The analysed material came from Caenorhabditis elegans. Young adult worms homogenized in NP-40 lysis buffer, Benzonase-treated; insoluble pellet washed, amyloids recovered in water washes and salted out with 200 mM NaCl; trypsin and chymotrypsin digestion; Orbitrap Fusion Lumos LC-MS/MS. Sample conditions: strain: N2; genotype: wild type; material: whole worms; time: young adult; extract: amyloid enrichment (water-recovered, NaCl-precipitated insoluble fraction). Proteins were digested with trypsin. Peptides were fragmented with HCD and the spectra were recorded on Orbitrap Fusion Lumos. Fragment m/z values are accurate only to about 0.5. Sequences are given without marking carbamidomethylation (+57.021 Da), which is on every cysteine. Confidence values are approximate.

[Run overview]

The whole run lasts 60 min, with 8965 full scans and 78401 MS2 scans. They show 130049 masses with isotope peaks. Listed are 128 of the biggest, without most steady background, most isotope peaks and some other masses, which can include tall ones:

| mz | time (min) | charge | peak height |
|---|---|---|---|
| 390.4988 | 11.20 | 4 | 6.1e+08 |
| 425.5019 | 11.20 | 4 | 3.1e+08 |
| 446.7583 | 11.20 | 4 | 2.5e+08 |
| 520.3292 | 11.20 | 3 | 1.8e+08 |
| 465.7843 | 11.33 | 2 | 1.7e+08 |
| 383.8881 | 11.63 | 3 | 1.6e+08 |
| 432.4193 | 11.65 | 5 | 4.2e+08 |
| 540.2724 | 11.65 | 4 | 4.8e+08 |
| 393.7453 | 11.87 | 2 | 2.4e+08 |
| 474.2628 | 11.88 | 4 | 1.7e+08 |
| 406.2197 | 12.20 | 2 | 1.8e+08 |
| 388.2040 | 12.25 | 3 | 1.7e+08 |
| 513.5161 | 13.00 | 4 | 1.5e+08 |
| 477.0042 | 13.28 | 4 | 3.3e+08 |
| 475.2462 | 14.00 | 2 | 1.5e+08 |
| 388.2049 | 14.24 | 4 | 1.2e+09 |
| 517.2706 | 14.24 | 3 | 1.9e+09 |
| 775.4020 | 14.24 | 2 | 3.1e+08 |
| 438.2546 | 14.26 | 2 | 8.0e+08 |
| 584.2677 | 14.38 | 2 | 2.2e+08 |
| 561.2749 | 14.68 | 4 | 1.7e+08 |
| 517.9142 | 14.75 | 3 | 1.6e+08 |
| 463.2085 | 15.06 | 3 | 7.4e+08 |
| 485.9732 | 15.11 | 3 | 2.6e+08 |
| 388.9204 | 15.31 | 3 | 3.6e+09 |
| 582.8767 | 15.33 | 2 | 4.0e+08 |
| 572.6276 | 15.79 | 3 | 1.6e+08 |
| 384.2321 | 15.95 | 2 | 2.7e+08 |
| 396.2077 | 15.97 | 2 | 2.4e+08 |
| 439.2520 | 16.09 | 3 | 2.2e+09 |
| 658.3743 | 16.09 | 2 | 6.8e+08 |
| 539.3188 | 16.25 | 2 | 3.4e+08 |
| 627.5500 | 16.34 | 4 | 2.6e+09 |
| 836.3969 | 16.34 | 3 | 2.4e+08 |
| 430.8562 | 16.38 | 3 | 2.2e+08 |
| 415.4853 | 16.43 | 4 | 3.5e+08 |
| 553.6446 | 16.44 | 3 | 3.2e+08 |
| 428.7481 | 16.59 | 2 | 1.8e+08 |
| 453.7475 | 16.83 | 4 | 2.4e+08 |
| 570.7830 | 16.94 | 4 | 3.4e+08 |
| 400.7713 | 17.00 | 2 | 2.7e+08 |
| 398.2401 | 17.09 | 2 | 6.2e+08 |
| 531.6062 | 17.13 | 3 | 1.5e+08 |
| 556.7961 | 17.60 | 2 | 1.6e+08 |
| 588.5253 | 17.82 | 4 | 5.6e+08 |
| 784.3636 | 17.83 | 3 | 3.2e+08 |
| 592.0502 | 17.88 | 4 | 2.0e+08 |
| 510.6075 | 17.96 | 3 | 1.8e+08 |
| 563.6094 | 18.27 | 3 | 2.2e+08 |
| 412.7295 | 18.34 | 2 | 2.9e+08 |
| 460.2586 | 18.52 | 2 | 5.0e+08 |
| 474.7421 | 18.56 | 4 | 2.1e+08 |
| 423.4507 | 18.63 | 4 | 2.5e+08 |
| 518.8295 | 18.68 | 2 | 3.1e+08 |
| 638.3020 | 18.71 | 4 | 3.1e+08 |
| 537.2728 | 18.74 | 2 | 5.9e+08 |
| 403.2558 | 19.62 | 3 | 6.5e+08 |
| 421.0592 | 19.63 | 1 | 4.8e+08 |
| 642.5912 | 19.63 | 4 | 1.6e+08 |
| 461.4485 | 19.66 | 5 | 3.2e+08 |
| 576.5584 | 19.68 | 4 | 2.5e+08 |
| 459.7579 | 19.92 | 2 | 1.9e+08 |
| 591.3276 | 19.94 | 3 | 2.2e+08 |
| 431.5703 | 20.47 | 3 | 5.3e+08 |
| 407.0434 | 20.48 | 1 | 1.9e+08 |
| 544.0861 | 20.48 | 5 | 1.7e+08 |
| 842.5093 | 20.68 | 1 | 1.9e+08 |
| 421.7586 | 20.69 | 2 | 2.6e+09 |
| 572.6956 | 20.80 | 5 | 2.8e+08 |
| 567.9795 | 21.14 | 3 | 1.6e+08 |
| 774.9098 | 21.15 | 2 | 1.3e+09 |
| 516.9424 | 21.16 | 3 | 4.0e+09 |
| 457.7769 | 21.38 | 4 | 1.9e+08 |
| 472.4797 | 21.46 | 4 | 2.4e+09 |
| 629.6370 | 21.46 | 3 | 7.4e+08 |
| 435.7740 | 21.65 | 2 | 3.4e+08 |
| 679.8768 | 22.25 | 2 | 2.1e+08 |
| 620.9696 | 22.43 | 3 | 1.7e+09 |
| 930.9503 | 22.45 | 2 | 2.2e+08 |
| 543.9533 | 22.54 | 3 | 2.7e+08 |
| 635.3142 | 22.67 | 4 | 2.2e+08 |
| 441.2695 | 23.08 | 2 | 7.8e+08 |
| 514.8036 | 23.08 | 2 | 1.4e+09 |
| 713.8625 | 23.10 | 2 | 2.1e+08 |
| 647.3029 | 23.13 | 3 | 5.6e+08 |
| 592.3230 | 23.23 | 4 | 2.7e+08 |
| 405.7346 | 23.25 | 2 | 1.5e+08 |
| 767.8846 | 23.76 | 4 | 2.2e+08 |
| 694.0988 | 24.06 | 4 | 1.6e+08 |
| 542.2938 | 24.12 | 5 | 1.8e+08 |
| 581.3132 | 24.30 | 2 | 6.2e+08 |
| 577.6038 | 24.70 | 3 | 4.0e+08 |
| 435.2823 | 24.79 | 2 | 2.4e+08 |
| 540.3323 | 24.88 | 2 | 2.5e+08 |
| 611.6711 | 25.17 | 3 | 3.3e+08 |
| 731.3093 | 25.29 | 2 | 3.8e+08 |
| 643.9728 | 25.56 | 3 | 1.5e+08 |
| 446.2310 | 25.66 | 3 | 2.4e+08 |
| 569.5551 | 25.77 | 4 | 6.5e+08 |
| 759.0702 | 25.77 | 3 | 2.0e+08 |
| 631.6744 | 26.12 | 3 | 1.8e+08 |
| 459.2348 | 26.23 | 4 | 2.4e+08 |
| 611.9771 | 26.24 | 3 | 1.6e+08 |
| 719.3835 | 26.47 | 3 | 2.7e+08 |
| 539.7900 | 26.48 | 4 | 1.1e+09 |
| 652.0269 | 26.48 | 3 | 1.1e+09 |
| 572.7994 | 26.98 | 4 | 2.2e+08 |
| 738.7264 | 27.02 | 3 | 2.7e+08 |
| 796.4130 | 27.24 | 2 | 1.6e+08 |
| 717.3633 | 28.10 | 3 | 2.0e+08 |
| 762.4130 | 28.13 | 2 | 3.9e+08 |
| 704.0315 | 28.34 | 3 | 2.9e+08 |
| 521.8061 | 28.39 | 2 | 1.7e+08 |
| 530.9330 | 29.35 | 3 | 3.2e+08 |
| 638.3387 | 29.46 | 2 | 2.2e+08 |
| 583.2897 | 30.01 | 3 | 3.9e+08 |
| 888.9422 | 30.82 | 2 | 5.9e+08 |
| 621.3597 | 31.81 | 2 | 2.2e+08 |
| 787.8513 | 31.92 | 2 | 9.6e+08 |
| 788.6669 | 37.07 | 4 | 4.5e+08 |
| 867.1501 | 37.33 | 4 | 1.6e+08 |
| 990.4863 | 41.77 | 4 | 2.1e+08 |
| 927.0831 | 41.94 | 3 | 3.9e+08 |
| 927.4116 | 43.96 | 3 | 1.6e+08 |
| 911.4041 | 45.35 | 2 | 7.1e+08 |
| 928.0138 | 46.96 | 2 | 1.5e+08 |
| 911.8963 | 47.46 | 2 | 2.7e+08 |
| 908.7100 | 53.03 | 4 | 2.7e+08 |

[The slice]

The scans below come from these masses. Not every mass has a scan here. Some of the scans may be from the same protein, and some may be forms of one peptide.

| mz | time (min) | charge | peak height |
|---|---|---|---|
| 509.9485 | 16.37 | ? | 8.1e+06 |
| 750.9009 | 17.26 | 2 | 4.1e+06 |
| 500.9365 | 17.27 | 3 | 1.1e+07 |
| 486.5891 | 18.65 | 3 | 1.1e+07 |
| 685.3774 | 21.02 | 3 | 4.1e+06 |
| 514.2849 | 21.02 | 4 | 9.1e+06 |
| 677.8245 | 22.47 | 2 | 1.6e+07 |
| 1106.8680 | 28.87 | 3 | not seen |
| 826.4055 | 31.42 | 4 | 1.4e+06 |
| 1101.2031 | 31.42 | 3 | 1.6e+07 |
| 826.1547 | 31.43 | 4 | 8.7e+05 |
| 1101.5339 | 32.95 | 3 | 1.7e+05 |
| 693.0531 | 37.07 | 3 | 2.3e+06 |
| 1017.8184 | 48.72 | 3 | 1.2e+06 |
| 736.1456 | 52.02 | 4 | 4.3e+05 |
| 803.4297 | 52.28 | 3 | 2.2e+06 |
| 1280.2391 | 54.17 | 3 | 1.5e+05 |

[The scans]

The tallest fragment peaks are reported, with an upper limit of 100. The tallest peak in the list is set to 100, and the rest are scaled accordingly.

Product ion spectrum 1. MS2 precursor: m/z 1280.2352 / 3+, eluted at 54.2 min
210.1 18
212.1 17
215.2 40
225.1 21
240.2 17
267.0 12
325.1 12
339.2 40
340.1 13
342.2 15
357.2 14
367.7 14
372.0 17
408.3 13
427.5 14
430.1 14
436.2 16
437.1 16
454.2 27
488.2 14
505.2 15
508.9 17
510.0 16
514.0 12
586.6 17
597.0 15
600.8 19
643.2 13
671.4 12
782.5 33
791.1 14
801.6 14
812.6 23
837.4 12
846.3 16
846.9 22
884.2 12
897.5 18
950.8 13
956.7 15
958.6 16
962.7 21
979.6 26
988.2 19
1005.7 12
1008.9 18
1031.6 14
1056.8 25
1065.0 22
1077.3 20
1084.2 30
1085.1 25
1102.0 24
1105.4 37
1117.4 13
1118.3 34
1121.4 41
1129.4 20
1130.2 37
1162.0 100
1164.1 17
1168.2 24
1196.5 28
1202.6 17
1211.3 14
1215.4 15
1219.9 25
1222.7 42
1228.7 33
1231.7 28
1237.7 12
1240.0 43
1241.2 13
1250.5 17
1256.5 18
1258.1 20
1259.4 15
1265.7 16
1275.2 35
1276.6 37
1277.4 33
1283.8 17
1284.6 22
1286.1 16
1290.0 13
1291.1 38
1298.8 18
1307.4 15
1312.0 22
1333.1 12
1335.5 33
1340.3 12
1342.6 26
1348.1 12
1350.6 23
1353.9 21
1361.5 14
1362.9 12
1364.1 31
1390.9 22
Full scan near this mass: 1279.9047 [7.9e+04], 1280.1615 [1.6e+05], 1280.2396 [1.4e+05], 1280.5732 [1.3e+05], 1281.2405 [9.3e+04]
First choice: EINPAAGEFESLTELAMICAMCN[Deamidated]DSSVDYNETKK (35%); alternatively another sequence or form (65%)
Explained peaks:
- y31(3+), 1162.0
- a2, 215.2
- b3-H2O, 339.2
- y22(2+), 1291.1
- y6, 782.5
- b24(2+), 1335.5
- y18(2+), 1084.2
- b4, 454.2
- y8-NH3, 979.6
- y7, 897.5
- y4, 505.2
- b3, 357.2

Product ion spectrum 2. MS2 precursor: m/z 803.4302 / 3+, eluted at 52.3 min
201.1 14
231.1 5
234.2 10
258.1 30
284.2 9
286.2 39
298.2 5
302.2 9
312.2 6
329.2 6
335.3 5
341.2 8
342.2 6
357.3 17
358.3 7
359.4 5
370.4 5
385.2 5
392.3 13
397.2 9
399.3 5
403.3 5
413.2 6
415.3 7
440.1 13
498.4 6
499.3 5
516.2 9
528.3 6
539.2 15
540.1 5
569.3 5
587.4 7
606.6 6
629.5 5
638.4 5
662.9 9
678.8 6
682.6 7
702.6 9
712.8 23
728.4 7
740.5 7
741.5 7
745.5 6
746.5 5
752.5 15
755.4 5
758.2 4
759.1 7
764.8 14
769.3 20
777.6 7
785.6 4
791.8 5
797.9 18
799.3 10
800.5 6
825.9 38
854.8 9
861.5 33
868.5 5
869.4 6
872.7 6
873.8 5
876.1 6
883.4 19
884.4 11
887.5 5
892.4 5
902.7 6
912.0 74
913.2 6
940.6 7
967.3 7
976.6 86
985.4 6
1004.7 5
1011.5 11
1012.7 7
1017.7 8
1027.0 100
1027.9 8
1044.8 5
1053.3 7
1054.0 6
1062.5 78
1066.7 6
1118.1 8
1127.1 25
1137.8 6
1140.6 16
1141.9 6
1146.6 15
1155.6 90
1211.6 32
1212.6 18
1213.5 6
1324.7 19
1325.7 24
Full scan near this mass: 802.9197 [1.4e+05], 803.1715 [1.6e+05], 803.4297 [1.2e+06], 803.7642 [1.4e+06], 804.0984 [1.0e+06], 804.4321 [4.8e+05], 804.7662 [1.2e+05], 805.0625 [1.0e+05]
First choice: VGEATETALIVLAEKMNVFGTSK (99%)
Explained peaks:
- y19(2+), 1027.0
- y20(2+), 1062.5
- y17(2+), 912.0
- b3, 286.2
- y15(2+), 825.9
- y16(2+), 861.5
- y11, 1211.6
- y13(2+), 712.8
- y14(2+), 769.3
- y12, 1324.7
- y8, 883.4
- y11 iso1, 1212.6
- b4, 357.3
- y10, 1140.6
- y5, 539.2
- y7, 752.5
- y22-NH3(2+) or y22-H2O(2+), 1146.6
- y4, 392.3
- y9, 1011.5
- y8 iso1, 884.4
- y2, 234.2
- y12(2+), 662.9
- y19-H2O(2+), 1017.7
- b6, 587.4
- y9 iso1, 1012.7
- y3, 335.3
- b6-H2O, 569.3
- y6, 638.4
- y5 iso1, 540.1

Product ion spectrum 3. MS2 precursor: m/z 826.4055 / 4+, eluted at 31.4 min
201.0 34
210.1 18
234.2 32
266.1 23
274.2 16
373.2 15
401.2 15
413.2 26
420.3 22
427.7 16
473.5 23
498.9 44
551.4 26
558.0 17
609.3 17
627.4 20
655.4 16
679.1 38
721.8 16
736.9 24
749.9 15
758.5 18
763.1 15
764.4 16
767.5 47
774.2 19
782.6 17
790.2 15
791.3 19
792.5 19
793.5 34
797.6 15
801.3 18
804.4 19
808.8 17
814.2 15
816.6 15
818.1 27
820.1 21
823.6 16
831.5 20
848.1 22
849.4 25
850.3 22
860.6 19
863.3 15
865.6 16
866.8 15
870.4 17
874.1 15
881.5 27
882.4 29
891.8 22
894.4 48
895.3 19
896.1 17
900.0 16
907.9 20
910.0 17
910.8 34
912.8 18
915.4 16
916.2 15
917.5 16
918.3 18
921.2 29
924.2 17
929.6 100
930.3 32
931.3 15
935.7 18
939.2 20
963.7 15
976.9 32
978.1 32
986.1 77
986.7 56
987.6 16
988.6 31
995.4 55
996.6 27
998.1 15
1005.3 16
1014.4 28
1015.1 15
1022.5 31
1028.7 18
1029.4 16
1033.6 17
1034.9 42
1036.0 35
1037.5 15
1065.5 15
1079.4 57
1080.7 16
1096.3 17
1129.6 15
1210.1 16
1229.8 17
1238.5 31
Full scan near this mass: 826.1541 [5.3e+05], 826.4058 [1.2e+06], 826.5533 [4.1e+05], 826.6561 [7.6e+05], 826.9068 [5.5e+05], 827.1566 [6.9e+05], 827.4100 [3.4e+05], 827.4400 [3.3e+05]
First choice: SLPSVETLGCTSVICSDKTGTLTTNQMSVSK at M+1 (99%)
Explained peaks:
- y17(2+), 929.6
- y18(2+), 986.1
- y20(2+), 1079.4
- y9, 995.4
- y8, 894.4
- y6, 679.1
- b2, 201.0
- y7, 793.5
- y2, 234.2
- y23(2+), 1238.5
- y9 iso1, 996.6
- y5, 551.4
- y16(2+), 849.4
- y4, 420.3
- y8 iso1, 895.3
- y21(2+), 1129.6

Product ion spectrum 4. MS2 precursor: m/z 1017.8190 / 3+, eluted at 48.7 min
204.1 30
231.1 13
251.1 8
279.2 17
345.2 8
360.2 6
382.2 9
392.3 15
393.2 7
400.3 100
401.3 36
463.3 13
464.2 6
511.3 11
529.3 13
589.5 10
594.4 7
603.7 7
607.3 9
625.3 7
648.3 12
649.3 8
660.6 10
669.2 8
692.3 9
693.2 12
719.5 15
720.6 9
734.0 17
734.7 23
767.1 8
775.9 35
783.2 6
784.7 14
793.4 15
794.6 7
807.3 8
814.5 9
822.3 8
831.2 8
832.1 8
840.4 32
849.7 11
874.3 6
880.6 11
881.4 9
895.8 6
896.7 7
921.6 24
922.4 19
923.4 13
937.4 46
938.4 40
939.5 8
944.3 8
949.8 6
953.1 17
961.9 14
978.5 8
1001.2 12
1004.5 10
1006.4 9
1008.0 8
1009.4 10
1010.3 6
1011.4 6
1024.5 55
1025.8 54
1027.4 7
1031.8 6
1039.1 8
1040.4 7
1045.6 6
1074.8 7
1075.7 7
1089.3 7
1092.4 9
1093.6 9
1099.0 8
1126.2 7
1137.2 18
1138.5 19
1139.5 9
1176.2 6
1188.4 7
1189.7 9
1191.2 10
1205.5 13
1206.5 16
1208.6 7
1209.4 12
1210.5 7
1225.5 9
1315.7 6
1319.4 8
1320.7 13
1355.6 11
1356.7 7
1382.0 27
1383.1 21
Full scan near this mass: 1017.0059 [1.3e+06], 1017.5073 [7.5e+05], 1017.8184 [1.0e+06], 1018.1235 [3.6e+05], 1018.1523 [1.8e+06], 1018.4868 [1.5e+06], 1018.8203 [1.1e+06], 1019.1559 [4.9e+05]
First choice: MFIAGQASGDNINFTEFAISGSTYEPVGK (99%)
Explained peaks:
- y4, 400.3
- y10, 1024.5
- y9, 937.4
- y4 iso1, 401.3
- y2, 204.1
- b14(2+) or y14-H2O(2+), 734.0
- b2, 279.2
- b7, 719.5
- b3, 392.3
- y7, 793.4
- b4, 463.3
- y5, 529.3
- b12, 1205.5
- b6, 648.3
- y13, 1355.6
- y5-H2O, 511.3
- y8, 880.6
- b7 iso1, 720.6
- y6, 692.3
- y4-H2O, 382.2
- b11, 1092.4
- y10-H2O, 1006.4
- a2, 251.1
- b10, 978.5
- y12, 1208.6
- y13 iso1, 1356.7

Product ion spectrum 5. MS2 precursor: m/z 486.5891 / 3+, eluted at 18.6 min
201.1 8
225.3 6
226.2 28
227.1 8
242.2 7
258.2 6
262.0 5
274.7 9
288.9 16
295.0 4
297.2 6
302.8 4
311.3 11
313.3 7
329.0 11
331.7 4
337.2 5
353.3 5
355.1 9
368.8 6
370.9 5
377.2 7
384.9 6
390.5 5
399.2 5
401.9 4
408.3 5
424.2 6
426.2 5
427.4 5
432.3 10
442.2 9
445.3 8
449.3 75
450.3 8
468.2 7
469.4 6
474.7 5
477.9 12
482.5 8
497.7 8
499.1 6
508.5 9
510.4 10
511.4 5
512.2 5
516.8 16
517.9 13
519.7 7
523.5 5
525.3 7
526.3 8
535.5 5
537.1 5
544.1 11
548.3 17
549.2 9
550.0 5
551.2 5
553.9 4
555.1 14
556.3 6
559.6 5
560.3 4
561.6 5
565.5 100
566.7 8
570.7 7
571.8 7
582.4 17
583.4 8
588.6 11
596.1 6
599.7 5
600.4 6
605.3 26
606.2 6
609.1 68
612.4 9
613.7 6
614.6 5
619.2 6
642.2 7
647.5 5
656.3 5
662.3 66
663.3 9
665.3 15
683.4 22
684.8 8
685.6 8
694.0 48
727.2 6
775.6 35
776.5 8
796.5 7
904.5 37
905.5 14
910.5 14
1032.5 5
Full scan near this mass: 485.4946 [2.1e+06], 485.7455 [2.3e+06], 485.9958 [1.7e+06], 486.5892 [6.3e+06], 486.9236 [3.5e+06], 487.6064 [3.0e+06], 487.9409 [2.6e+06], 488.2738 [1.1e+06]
First choice: AGLSPKELGGVCNR (99%)
Explained peaks:
- y10(2+), 565.5
- y3, 449.3
- y11(2+), 609.1
- y6, 662.3
- y13(2+), 694.0
- y8, 904.5
- y7, 775.6
- y5, 605.3
- b7, 683.4
- y4, 548.3
- y9(2+), 516.8
- y12(2+) or b7-H2O, 665.3
- y8 iso1, 905.5
- b10, 910.5
- b4-H2O, 311.3
- y6 iso1, 663.3
- y4(2+), 274.7
- y3 iso1, 450.3
- y7 iso1, 776.5
- b3, 242.2
- b8, 796.5
- y5 iso1, 606.2
- b5, 426.2
- y9, 1032.5

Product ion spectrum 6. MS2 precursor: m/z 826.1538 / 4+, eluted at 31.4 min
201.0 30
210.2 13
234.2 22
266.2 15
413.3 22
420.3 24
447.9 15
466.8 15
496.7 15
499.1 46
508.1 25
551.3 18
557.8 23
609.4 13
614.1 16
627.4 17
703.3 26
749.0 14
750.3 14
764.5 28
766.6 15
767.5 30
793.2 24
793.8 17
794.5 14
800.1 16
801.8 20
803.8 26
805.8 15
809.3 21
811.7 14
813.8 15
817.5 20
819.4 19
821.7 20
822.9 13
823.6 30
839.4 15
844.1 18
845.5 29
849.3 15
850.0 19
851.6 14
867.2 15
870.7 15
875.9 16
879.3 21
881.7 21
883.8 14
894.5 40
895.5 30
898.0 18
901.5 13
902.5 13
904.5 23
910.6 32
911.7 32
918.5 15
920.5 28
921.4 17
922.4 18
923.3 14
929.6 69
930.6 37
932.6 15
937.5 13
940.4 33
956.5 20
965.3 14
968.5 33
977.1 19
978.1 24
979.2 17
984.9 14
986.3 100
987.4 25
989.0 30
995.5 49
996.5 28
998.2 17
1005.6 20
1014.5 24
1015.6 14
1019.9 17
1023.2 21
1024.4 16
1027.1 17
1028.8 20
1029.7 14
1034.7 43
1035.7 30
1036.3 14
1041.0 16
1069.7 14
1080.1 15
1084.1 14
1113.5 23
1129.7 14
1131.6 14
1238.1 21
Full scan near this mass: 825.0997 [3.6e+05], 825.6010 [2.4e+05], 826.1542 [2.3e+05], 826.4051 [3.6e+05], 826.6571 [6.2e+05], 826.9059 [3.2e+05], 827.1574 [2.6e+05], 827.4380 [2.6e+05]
First choice: SLPSVETLGCTSVICSDKTGTLTTNQMSVSK (99%)
Explained peaks:
- y18(2+), 986.3
- y17(2+), 929.6
- y9, 995.5
- y29(3+), 1034.7
- y8, 894.5
- y26(3+), 940.4
- b2, 201.0
- y9 iso1, 996.5
- y4, 420.3
- y2, 234.2
- y23(2+), 1238.1
- y5, 551.3
- y16(2+), 849.3
- y15(2+), 805.8
- y21(2+), 1129.7

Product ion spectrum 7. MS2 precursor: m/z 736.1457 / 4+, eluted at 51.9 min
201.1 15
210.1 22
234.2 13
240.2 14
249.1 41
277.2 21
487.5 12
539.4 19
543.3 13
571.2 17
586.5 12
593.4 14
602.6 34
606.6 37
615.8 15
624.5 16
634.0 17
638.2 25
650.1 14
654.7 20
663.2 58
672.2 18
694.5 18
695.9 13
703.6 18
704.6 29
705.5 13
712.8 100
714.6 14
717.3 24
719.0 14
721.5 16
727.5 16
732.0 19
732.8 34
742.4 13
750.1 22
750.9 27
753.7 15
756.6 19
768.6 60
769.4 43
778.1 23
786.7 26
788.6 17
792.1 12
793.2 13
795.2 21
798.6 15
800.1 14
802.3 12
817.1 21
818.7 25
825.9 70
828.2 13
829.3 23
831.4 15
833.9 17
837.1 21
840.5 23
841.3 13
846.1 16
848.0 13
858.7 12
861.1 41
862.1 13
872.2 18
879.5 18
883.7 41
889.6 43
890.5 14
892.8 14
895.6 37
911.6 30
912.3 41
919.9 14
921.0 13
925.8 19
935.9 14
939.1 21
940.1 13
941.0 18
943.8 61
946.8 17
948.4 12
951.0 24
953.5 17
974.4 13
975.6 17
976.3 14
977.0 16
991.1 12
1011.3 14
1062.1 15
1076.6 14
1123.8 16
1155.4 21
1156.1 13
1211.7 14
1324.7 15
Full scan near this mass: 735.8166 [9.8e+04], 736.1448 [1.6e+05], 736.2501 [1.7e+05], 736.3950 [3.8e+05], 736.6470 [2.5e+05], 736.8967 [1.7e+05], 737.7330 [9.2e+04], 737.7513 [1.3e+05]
Against scan 2, this peptide measures about 533.28 Da heavier. Shared peaks include that scan's y11, y12, y12(2+), y13(2+), y15(2+), y16(2+), y17(2+) and y20(2+).
First choice: IYEKVGEATETALIVLAEKMNVFGTSK (99%)
Explained peaks:
- y13(2+), 712.8
- y15(2+), 825.9
- y26(3+), 943.8
- y14(2+) or b21(3+), 768.6
- y12(2+), 663.2
- y25(3+), 889.6
- y8, 883.7
- y16(2+), 861.1
- a2, 249.1
- y11(2+), 606.6
- y17(2+), 911.6
- y6, 638.2
- y22(2+), 1155.4
- b2, 277.2
- y5, 539.4
- p-H2O(4+), 732.0
- b13(2+) or y13-H2O(2+), 703.6
- y20(2+), 1062.1
- y12, 1324.7
- y11, 1211.7
- y18(2+), 976.3
- y9, 1011.3
- y2, 234.2
- b9-NH3, 974.4

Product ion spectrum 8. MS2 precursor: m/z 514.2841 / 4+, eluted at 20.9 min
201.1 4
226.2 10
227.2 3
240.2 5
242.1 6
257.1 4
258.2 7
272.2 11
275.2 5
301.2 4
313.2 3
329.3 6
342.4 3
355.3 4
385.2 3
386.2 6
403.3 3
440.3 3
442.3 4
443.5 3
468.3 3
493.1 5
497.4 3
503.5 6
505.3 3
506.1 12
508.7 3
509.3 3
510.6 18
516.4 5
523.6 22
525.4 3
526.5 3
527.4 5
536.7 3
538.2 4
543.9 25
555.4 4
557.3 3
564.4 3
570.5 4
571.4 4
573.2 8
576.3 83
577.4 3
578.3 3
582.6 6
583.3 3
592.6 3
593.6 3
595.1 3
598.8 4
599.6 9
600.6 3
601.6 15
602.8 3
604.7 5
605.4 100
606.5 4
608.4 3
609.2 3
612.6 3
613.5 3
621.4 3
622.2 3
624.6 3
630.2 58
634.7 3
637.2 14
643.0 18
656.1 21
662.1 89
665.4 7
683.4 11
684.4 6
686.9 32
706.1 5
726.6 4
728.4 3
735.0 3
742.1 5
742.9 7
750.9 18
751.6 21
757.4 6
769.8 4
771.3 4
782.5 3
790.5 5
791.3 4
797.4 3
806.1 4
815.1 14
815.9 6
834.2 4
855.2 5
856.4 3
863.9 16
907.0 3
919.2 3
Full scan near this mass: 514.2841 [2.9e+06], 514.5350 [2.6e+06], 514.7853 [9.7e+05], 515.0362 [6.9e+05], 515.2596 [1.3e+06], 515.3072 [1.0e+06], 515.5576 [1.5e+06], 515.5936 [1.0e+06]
Against scan 5, this peptide measures about 596.36 Da heavier. Shared peaks include that scan's b3 and b7. Moved by the same mass, divided by the ion's charge: that scan's y4(2+) to 573.2 (y9(2+) here), y9(2+) to 815.1 (y14(2+) here), y10(2+) to 863.9 (y15(2+) here).
First choice: AGLSPKELGGVCNRVIQQK (99%)
Explained peaks:
- y16(3+), 605.4
- y18(3+), 662.1
- y15(3+) or b12-H2O(2+), 576.3
- y11(2+), 630.2
- y12(2+), 686.9
- y14(3+), 543.9
- y8(2+), 523.6
- y13(2+), 750.9
- y15(2+), 863.9
- y10(2+), 601.6
- y14(2+), 815.1
- b7, 683.4
- y9(2+), 573.2
- b3, 242.1
- b7 iso1, 684.4
- b4, 329.3
- y2, 275.2
- y3, 403.3

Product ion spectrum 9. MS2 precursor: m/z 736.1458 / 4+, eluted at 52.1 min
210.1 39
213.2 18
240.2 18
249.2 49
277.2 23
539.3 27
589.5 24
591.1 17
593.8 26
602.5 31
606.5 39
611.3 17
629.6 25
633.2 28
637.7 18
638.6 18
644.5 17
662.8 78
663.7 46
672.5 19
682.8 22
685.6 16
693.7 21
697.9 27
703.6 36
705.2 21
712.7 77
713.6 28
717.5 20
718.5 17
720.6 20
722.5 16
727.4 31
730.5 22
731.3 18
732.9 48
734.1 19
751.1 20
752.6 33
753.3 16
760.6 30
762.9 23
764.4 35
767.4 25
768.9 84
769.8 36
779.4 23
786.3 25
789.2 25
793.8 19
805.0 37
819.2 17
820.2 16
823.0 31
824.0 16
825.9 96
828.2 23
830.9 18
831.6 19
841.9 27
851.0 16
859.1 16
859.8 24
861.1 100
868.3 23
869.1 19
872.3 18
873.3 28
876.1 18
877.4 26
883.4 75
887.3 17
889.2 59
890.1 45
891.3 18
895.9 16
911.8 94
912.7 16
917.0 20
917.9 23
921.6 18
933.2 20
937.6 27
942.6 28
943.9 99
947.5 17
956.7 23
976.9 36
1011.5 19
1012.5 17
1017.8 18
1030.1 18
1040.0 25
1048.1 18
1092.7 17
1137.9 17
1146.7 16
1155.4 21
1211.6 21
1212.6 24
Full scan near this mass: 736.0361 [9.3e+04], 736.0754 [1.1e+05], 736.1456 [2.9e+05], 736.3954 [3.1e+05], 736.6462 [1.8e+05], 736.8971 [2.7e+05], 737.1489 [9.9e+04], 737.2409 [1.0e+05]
The same precursor as scan 7 and at about the same time. The peaks in common include scan 7's y12(2+), y13(2+), y15(2+), y16(2+), y17(2+), y22(2+), y25(3+) and y26(3+).
First choice: IYEKVGEATETALIVLAEKMNVFGTSK (99%)
Explained peaks:
- y16(2+), 861.1
- y26(3+), 943.9
- y15(2+), 825.9
- y17(2+), 911.8
- y14(2+) or b21(3+), 768.9
- y12(2+), 662.8
- y13(2+), 712.7
- y8, 883.4
- y25(3+), 889.2
- a2, 249.2
- y11(2+), 606.5
- b13(2+), 703.6
- y7, 752.6
- b5, 633.2
- y5, 539.3
- b2, 277.2
- y22(2+), 1155.4
- y11, 1211.6
- y9, 1011.5
- b6-H2O, 672.5
- b19(2+), 1030.1
- b11(2+), 611.3

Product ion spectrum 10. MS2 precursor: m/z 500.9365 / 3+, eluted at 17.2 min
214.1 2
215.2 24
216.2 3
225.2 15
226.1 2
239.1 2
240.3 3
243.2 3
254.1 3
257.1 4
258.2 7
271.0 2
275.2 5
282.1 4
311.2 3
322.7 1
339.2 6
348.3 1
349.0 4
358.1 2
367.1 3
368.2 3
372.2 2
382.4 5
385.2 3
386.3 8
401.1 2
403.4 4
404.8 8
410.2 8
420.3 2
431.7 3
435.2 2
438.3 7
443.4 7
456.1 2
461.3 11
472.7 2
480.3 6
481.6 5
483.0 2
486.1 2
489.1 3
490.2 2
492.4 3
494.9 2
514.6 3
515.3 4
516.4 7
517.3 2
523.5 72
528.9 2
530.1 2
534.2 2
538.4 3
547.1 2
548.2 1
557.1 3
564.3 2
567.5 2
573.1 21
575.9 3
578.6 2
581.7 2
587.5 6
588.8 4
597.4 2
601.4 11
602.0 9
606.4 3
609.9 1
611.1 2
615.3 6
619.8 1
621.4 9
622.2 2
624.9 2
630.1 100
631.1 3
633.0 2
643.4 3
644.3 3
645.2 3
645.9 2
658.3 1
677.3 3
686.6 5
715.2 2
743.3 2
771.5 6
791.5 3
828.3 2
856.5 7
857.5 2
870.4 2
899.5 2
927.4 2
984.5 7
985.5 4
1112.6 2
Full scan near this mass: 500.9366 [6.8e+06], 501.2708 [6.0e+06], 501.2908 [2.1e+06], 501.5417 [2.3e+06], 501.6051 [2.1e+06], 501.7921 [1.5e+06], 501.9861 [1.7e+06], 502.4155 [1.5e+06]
Relative to scan 8, this peptide measures about 553.32 Da lighter. Recurring here: scan 8's y2, y8(2+), y9(2+), y10(2+), y11(2+) and y12(2+).
First choice: ELGGVCNRVIQQK (99%)
Explained peaks:
- y11(2+), 630.1
- y8(2+), 523.5
- a2, 215.2
- y9(2+), 573.1
- b2-H2O, 225.2
- y10(2+), 601.4
- y6(2+) or y3-NH3, 386.3
- y7(2+), 443.4
- b5-H2O, 438.3
- y4, 516.4
- b4-H2O, 339.2
- y6, 771.5
- y5, 615.3
- y2, 275.2
- y12(2+), 686.6
- b3-H2O, 282.1
- b2, 243.2
- y4 iso1, 517.3

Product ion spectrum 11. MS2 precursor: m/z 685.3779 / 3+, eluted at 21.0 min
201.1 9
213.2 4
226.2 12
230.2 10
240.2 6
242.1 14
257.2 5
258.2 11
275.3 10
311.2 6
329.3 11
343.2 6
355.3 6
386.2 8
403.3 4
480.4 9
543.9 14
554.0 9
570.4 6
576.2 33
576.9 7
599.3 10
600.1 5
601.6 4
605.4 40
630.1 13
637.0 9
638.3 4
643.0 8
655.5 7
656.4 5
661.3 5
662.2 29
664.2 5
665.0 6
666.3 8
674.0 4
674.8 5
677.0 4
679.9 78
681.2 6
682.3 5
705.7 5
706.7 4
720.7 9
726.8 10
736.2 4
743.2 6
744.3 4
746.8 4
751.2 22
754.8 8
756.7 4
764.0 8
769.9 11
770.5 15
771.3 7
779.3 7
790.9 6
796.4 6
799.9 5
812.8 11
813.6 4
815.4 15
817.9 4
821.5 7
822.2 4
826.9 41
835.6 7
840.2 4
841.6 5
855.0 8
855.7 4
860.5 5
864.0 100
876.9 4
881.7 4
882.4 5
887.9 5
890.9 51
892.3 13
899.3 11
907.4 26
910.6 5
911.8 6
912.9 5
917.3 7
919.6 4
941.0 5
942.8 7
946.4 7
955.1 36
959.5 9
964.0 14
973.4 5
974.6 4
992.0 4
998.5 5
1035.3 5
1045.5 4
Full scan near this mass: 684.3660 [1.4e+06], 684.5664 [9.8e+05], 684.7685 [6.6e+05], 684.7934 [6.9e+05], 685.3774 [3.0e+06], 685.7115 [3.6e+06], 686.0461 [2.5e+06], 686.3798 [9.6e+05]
The same neutral mass as scan 8, in a different charge state and at about the same time. The peaks in common include that scan's y2, y3, y11(2+), y13(2+), y14(2+), y14(3+), y15(2+) and y16(3+).
First choice: AGLSPKELGGVCNRVIQQK (99%)
Explained peaks:
- y15(2+), 864.0
- b17(2+), 890.9
- b16(2+), 826.9
- y16(3+), 605.4
- y15(3+), 576.2
- y16(2+), 907.4
- y13(2+), 751.2
- y14(2+), 815.4
- y17(2+), 964.0
- b3, 242.1
- y14(3+), 543.9
- y11(2+), 630.1
- y2-NH3, 258.2
- b15(2+), 769.9
- b4, 329.3
- y2, 275.3
- b14(2+), 720.7
- b18(3+) or y17-H2O(3+), 637.0
- b8, 796.4
- b10, 910.6
- y3, 403.3

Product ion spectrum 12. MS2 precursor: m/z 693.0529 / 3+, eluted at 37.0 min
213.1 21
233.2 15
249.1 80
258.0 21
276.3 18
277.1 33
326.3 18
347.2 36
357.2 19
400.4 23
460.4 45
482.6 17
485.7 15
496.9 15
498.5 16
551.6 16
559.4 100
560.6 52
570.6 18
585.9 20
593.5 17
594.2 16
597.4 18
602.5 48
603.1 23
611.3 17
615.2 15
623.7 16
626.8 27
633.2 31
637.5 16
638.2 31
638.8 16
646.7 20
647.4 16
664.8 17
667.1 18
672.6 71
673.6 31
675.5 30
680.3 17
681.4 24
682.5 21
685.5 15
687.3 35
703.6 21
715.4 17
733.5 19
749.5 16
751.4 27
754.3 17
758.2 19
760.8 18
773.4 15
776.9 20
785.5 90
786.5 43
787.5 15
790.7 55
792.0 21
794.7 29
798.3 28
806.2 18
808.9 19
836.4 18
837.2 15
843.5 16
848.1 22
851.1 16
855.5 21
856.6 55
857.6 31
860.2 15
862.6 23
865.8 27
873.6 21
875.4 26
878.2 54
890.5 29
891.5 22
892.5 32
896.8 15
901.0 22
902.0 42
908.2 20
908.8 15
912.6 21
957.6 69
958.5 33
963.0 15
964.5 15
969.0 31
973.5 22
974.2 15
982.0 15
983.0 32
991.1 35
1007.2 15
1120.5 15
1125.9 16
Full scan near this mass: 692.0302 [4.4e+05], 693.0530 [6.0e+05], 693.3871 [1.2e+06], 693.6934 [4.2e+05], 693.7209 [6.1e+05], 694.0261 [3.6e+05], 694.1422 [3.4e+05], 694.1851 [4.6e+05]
Relative to scan 7, this peptide measures about 864.42 Da lighter. The peaks in common include that scan's b2. Shifted by that mass: scan 7's y11 to 347.2 (y3 here), y12 to 460.4 (y4 here).
First choice: IYEKVGEATETALIVLAEK (99%)
Explained peaks:
- y5, 559.4
- y7, 785.5
- a2, 249.1
- y6, 672.6
- y9, 957.6
- y8, 856.6
- b11-H2O(2+), 602.5
- y4, 460.4
- y7 iso1, 786.5
- b17(2+), 902.0
- y3, 347.2
- p-H2O(3+), 687.3
- b2, 277.1
- y9 iso1, 958.5
- y18(2+), 983.0
- y8 iso1, 857.6
- y6 iso1, 673.6
- b8, 890.5
- b13(2+), 703.6
- y16(2+), 836.4
- y2, 276.3
- b11(2+), 611.3
- b10, 1120.5

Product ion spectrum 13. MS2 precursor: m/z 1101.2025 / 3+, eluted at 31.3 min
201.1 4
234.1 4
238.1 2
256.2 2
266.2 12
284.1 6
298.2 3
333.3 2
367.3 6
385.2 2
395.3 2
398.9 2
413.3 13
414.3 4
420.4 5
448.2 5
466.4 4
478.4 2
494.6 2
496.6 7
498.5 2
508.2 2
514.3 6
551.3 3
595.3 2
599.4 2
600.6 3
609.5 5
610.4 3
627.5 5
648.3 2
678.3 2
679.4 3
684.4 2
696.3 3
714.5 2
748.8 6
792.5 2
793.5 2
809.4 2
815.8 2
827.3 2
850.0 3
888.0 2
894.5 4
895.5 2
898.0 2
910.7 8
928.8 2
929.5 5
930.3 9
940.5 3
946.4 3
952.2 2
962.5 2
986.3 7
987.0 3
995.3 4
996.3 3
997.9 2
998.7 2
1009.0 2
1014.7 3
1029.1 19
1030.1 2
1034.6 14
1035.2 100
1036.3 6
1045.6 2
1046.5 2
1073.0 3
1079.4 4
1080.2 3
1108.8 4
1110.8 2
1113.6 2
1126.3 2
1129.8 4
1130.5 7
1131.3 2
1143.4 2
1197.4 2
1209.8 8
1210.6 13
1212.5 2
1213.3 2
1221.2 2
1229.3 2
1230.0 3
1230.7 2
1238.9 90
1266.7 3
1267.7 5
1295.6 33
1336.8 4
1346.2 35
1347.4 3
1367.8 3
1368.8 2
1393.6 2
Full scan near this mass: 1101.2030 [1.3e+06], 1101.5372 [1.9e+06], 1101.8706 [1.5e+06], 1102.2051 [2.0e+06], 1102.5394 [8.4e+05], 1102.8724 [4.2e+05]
Same neutral mass as scan 6, at another charge and at about the same time. The peaks in common include scan 6's b2, y2, y4, y5, y8, y17(2+), y21(2+) and y29(3+).
First choice: SLPSVETLGCTSVICSDKTGTLTTNQMSVSK (99%)
Explained peaks:
- y19(2+), 1035.2
- y29(3+), 1034.6
- b4-H2O, 367.3
- y17(2+), 929.5
- y4, 420.4
- y10, 1108.8
- y2, 234.1
- y21(2+), 1129.8
- y8, 894.5
- b2, 201.1
- b3, 298.2
- y12, 1266.7
- b7-H2O, 696.3
- y6, 679.4
- y5, 551.3
- b7, 714.5
- b8, 827.3
- b4, 385.2
- y8 iso1, 895.5
- y7, 793.5

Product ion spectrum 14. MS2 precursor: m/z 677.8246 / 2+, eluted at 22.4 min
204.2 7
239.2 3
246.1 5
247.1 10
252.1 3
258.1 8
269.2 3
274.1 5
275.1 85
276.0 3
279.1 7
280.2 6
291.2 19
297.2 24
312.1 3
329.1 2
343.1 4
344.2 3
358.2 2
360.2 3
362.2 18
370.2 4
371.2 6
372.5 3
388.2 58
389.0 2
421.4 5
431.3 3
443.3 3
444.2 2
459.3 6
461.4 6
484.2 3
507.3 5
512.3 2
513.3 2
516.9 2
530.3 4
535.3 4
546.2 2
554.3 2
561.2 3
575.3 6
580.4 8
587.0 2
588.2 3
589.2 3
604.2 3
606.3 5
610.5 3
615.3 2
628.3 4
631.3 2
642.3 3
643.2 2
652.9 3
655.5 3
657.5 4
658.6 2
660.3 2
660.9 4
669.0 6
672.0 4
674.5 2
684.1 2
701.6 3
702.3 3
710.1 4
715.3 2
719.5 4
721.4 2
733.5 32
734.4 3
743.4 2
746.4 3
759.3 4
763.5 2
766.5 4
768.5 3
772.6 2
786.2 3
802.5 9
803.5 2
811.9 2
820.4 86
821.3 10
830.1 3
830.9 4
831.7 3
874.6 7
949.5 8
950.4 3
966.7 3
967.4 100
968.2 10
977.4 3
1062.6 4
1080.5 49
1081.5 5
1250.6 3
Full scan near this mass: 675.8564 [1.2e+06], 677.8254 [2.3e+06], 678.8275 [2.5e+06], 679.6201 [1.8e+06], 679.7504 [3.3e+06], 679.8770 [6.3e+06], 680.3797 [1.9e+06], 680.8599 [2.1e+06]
First choice: NCLFSGTNVASGK (99%)
Explained peaks:
- y10, 967.4
- y9, 820.4
- b2, 275.1
- b3, 388.2
- y11, 1080.5
- y8, 733.5
- y3, 291.2
- y4, 362.2
- a2, 247.1
- y10 iso1, 968.2
- y9 iso1, 821.3
- y9-H2O, 802.5
- y10-H2O, 949.5
- b2-NH3, 258.1
- y2, 204.2
- b3-NH3, 371.2
- y5, 461.4
- y6, 575.3
- y11 iso1, 1081.5
- a4, 507.3
- y11-H2O, 1062.6
- b3-H2O, 370.2
- b4, 535.3
- a3, 360.2
- y5-H2O, 443.3
- y8 iso1, 734.4
- y9-H2O iso1, 803.5
- b3 iso1, 389.0

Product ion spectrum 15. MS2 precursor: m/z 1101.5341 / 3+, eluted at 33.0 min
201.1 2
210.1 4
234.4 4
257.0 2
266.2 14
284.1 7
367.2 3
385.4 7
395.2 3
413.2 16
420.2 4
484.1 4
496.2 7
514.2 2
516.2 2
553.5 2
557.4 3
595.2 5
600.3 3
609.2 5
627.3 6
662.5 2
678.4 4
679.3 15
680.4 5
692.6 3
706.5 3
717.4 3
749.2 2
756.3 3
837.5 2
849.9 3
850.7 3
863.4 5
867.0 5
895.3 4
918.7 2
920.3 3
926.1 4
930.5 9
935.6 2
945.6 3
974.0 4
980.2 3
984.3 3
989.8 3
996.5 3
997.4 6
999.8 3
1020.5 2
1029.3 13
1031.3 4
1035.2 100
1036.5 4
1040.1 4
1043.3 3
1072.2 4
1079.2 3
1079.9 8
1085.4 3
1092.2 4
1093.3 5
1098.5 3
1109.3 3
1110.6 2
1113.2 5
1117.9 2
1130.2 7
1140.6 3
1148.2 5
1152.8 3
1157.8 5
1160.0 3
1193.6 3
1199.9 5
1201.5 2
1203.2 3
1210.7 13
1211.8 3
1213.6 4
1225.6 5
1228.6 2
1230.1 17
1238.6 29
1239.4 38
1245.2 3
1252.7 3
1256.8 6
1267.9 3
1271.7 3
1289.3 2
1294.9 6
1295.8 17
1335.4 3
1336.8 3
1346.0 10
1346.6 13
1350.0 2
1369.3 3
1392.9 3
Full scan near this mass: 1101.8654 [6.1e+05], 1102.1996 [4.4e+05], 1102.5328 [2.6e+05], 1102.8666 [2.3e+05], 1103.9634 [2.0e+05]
Against scan 6, the neutral mass is about 0.99 Da heavier. The peaks in common include scan 6's b2, y4 and y23(2+).
First choice: SLPSVETLGCTSVICSDKTGTLTTN[Deamidated]QMSVSK (85%); alternatively SLPSVETLGCTSVICSDKTGTLTTNQ[Deamidated]MSVSK (10%)
Explained peaks (top candidate):
- y29(3+), 1035.2
- y23(2+), 1238.6
- y6, 679.3
- y11, 1210.7
- y29-H2O(3+) or y29-NH3(3+), 1029.3
- y25(2+), 1346.0
- y20(2+), 1079.9
- y21(2+), 1130.2
- b4, 385.4
- y6 iso1, 680.4
- y4, 420.2
- y11 iso1, 1211.8
- y9, 996.5
- b2, 201.1

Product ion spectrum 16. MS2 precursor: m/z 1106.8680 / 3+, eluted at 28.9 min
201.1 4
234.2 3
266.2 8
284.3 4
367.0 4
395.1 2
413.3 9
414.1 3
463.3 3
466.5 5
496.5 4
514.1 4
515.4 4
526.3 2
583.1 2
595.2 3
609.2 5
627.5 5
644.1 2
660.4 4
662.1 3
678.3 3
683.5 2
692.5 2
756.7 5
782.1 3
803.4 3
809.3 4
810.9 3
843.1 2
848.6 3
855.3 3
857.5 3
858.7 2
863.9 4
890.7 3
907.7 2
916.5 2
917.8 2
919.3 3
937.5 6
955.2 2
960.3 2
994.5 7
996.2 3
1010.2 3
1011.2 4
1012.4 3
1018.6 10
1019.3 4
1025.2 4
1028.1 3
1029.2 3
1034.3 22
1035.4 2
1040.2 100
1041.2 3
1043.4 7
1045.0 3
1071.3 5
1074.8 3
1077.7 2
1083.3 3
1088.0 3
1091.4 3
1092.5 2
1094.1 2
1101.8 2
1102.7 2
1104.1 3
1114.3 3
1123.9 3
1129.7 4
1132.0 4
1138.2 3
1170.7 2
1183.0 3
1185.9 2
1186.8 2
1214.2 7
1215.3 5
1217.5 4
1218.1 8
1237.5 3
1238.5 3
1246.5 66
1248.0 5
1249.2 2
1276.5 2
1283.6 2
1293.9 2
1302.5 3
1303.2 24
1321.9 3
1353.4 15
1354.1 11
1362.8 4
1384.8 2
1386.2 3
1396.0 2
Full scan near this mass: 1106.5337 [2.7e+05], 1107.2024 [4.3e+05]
Compared with scan 15, this peptide measures about 16.00 Da heavier. The peaks in common include scan 15's b2. Moved by the same mass, divided by the ion's charge: that scan's y21(2+) to 1138.2, y23(2+) to 1246.5, y29(3+) to 1040.2.
First choice: SLPSVETLGCTSVICSDKTGTLTTN[Deamidated]QM[Oxidation]SVSK (65%); alternatively SLPSVETLGCTSVICSDKTGTLTTNQ[Deamidated]M[Oxidation]SVSK (15%); alternatively SLPSVETLGCTSVICSDKTGTLTTNQM[Oxidation]SVSK at M+1 (10%)
Explained peaks (top candidate):
- y29(3+), 1040.2
- y23(2+), 1246.5
- y24(2+), 1303.2
- y29-H2O(3+), 1034.3
- y25(2+), 1353.4
- b19(2+), 1018.6
- y22(2+), 1218.1
- b2, 201.1
- y21(2+), 1138.2
- y2, 234.2
- y13, 1384.8
- y12, 1283.6

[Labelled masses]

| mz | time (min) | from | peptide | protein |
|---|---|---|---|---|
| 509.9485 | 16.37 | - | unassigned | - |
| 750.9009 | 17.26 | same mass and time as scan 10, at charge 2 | ELGGVCNRVIQQK | sca-1 |
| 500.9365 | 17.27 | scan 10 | ELGGVCNRVIQQK | sca-1 |
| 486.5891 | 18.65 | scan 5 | AGLSPKELGGVCNR | sca-1 |
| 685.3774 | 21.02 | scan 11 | AGLSPKELGGVCNRVIQQK | sca-1 |
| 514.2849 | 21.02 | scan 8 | AGLSPKELGGVCNRVIQQK | sca-1 |
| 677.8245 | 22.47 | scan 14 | NCLFSGTNVASGK | sca-1 |
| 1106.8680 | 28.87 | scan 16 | SLPSVETLGCTSVICSDKTGTLTTN[Deamidated]QM[Oxidation]SVSK (uncertain) | sca-1 |
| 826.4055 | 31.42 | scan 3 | SLPSVETLGCTSVICSDKTGTLTTNQMSVSK at M+1 | sca-1 |
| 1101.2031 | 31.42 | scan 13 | SLPSVETLGCTSVICSDKTGTLTTNQMSVSK | sca-1 |
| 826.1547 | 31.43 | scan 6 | SLPSVETLGCTSVICSDKTGTLTTNQMSVSK | sca-1 |
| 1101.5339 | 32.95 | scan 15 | SLPSVETLGCTSVICSDKTGTLTTN[Deamidated]QMSVSK (site uncertain) | sca-1 |
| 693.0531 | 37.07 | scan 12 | IYEKVGEATETALIVLAEK | sca-1 |
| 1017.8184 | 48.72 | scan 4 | MFIAGQASGDNINFTEFAISGSTYEPVGK | sca-1 |
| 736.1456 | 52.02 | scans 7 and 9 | IYEKVGEATETALIVLAEKMNVFGTSK | sca-1 |
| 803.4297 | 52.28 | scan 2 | VGEATETALIVLAEKMNVFGTSK | sca-1 |
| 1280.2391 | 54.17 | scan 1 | EINPAAGEFESLTELAMICAMCN[Deamidated]DSSVDYNETKK (only a guess) | sca-1, if the peptide is right |

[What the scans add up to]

- Scans 2, 3, 4, 5, 6, 7, 8, 9, 10, 11, 12, 13, 14, 15 and 16: 9 peptides of Calcium-transporting ATPase (sca-1, G5EEK8). These scans cover residues 208-220, 337-396 and 437-482 of its 1059 residues. Scan 1 may belong here too.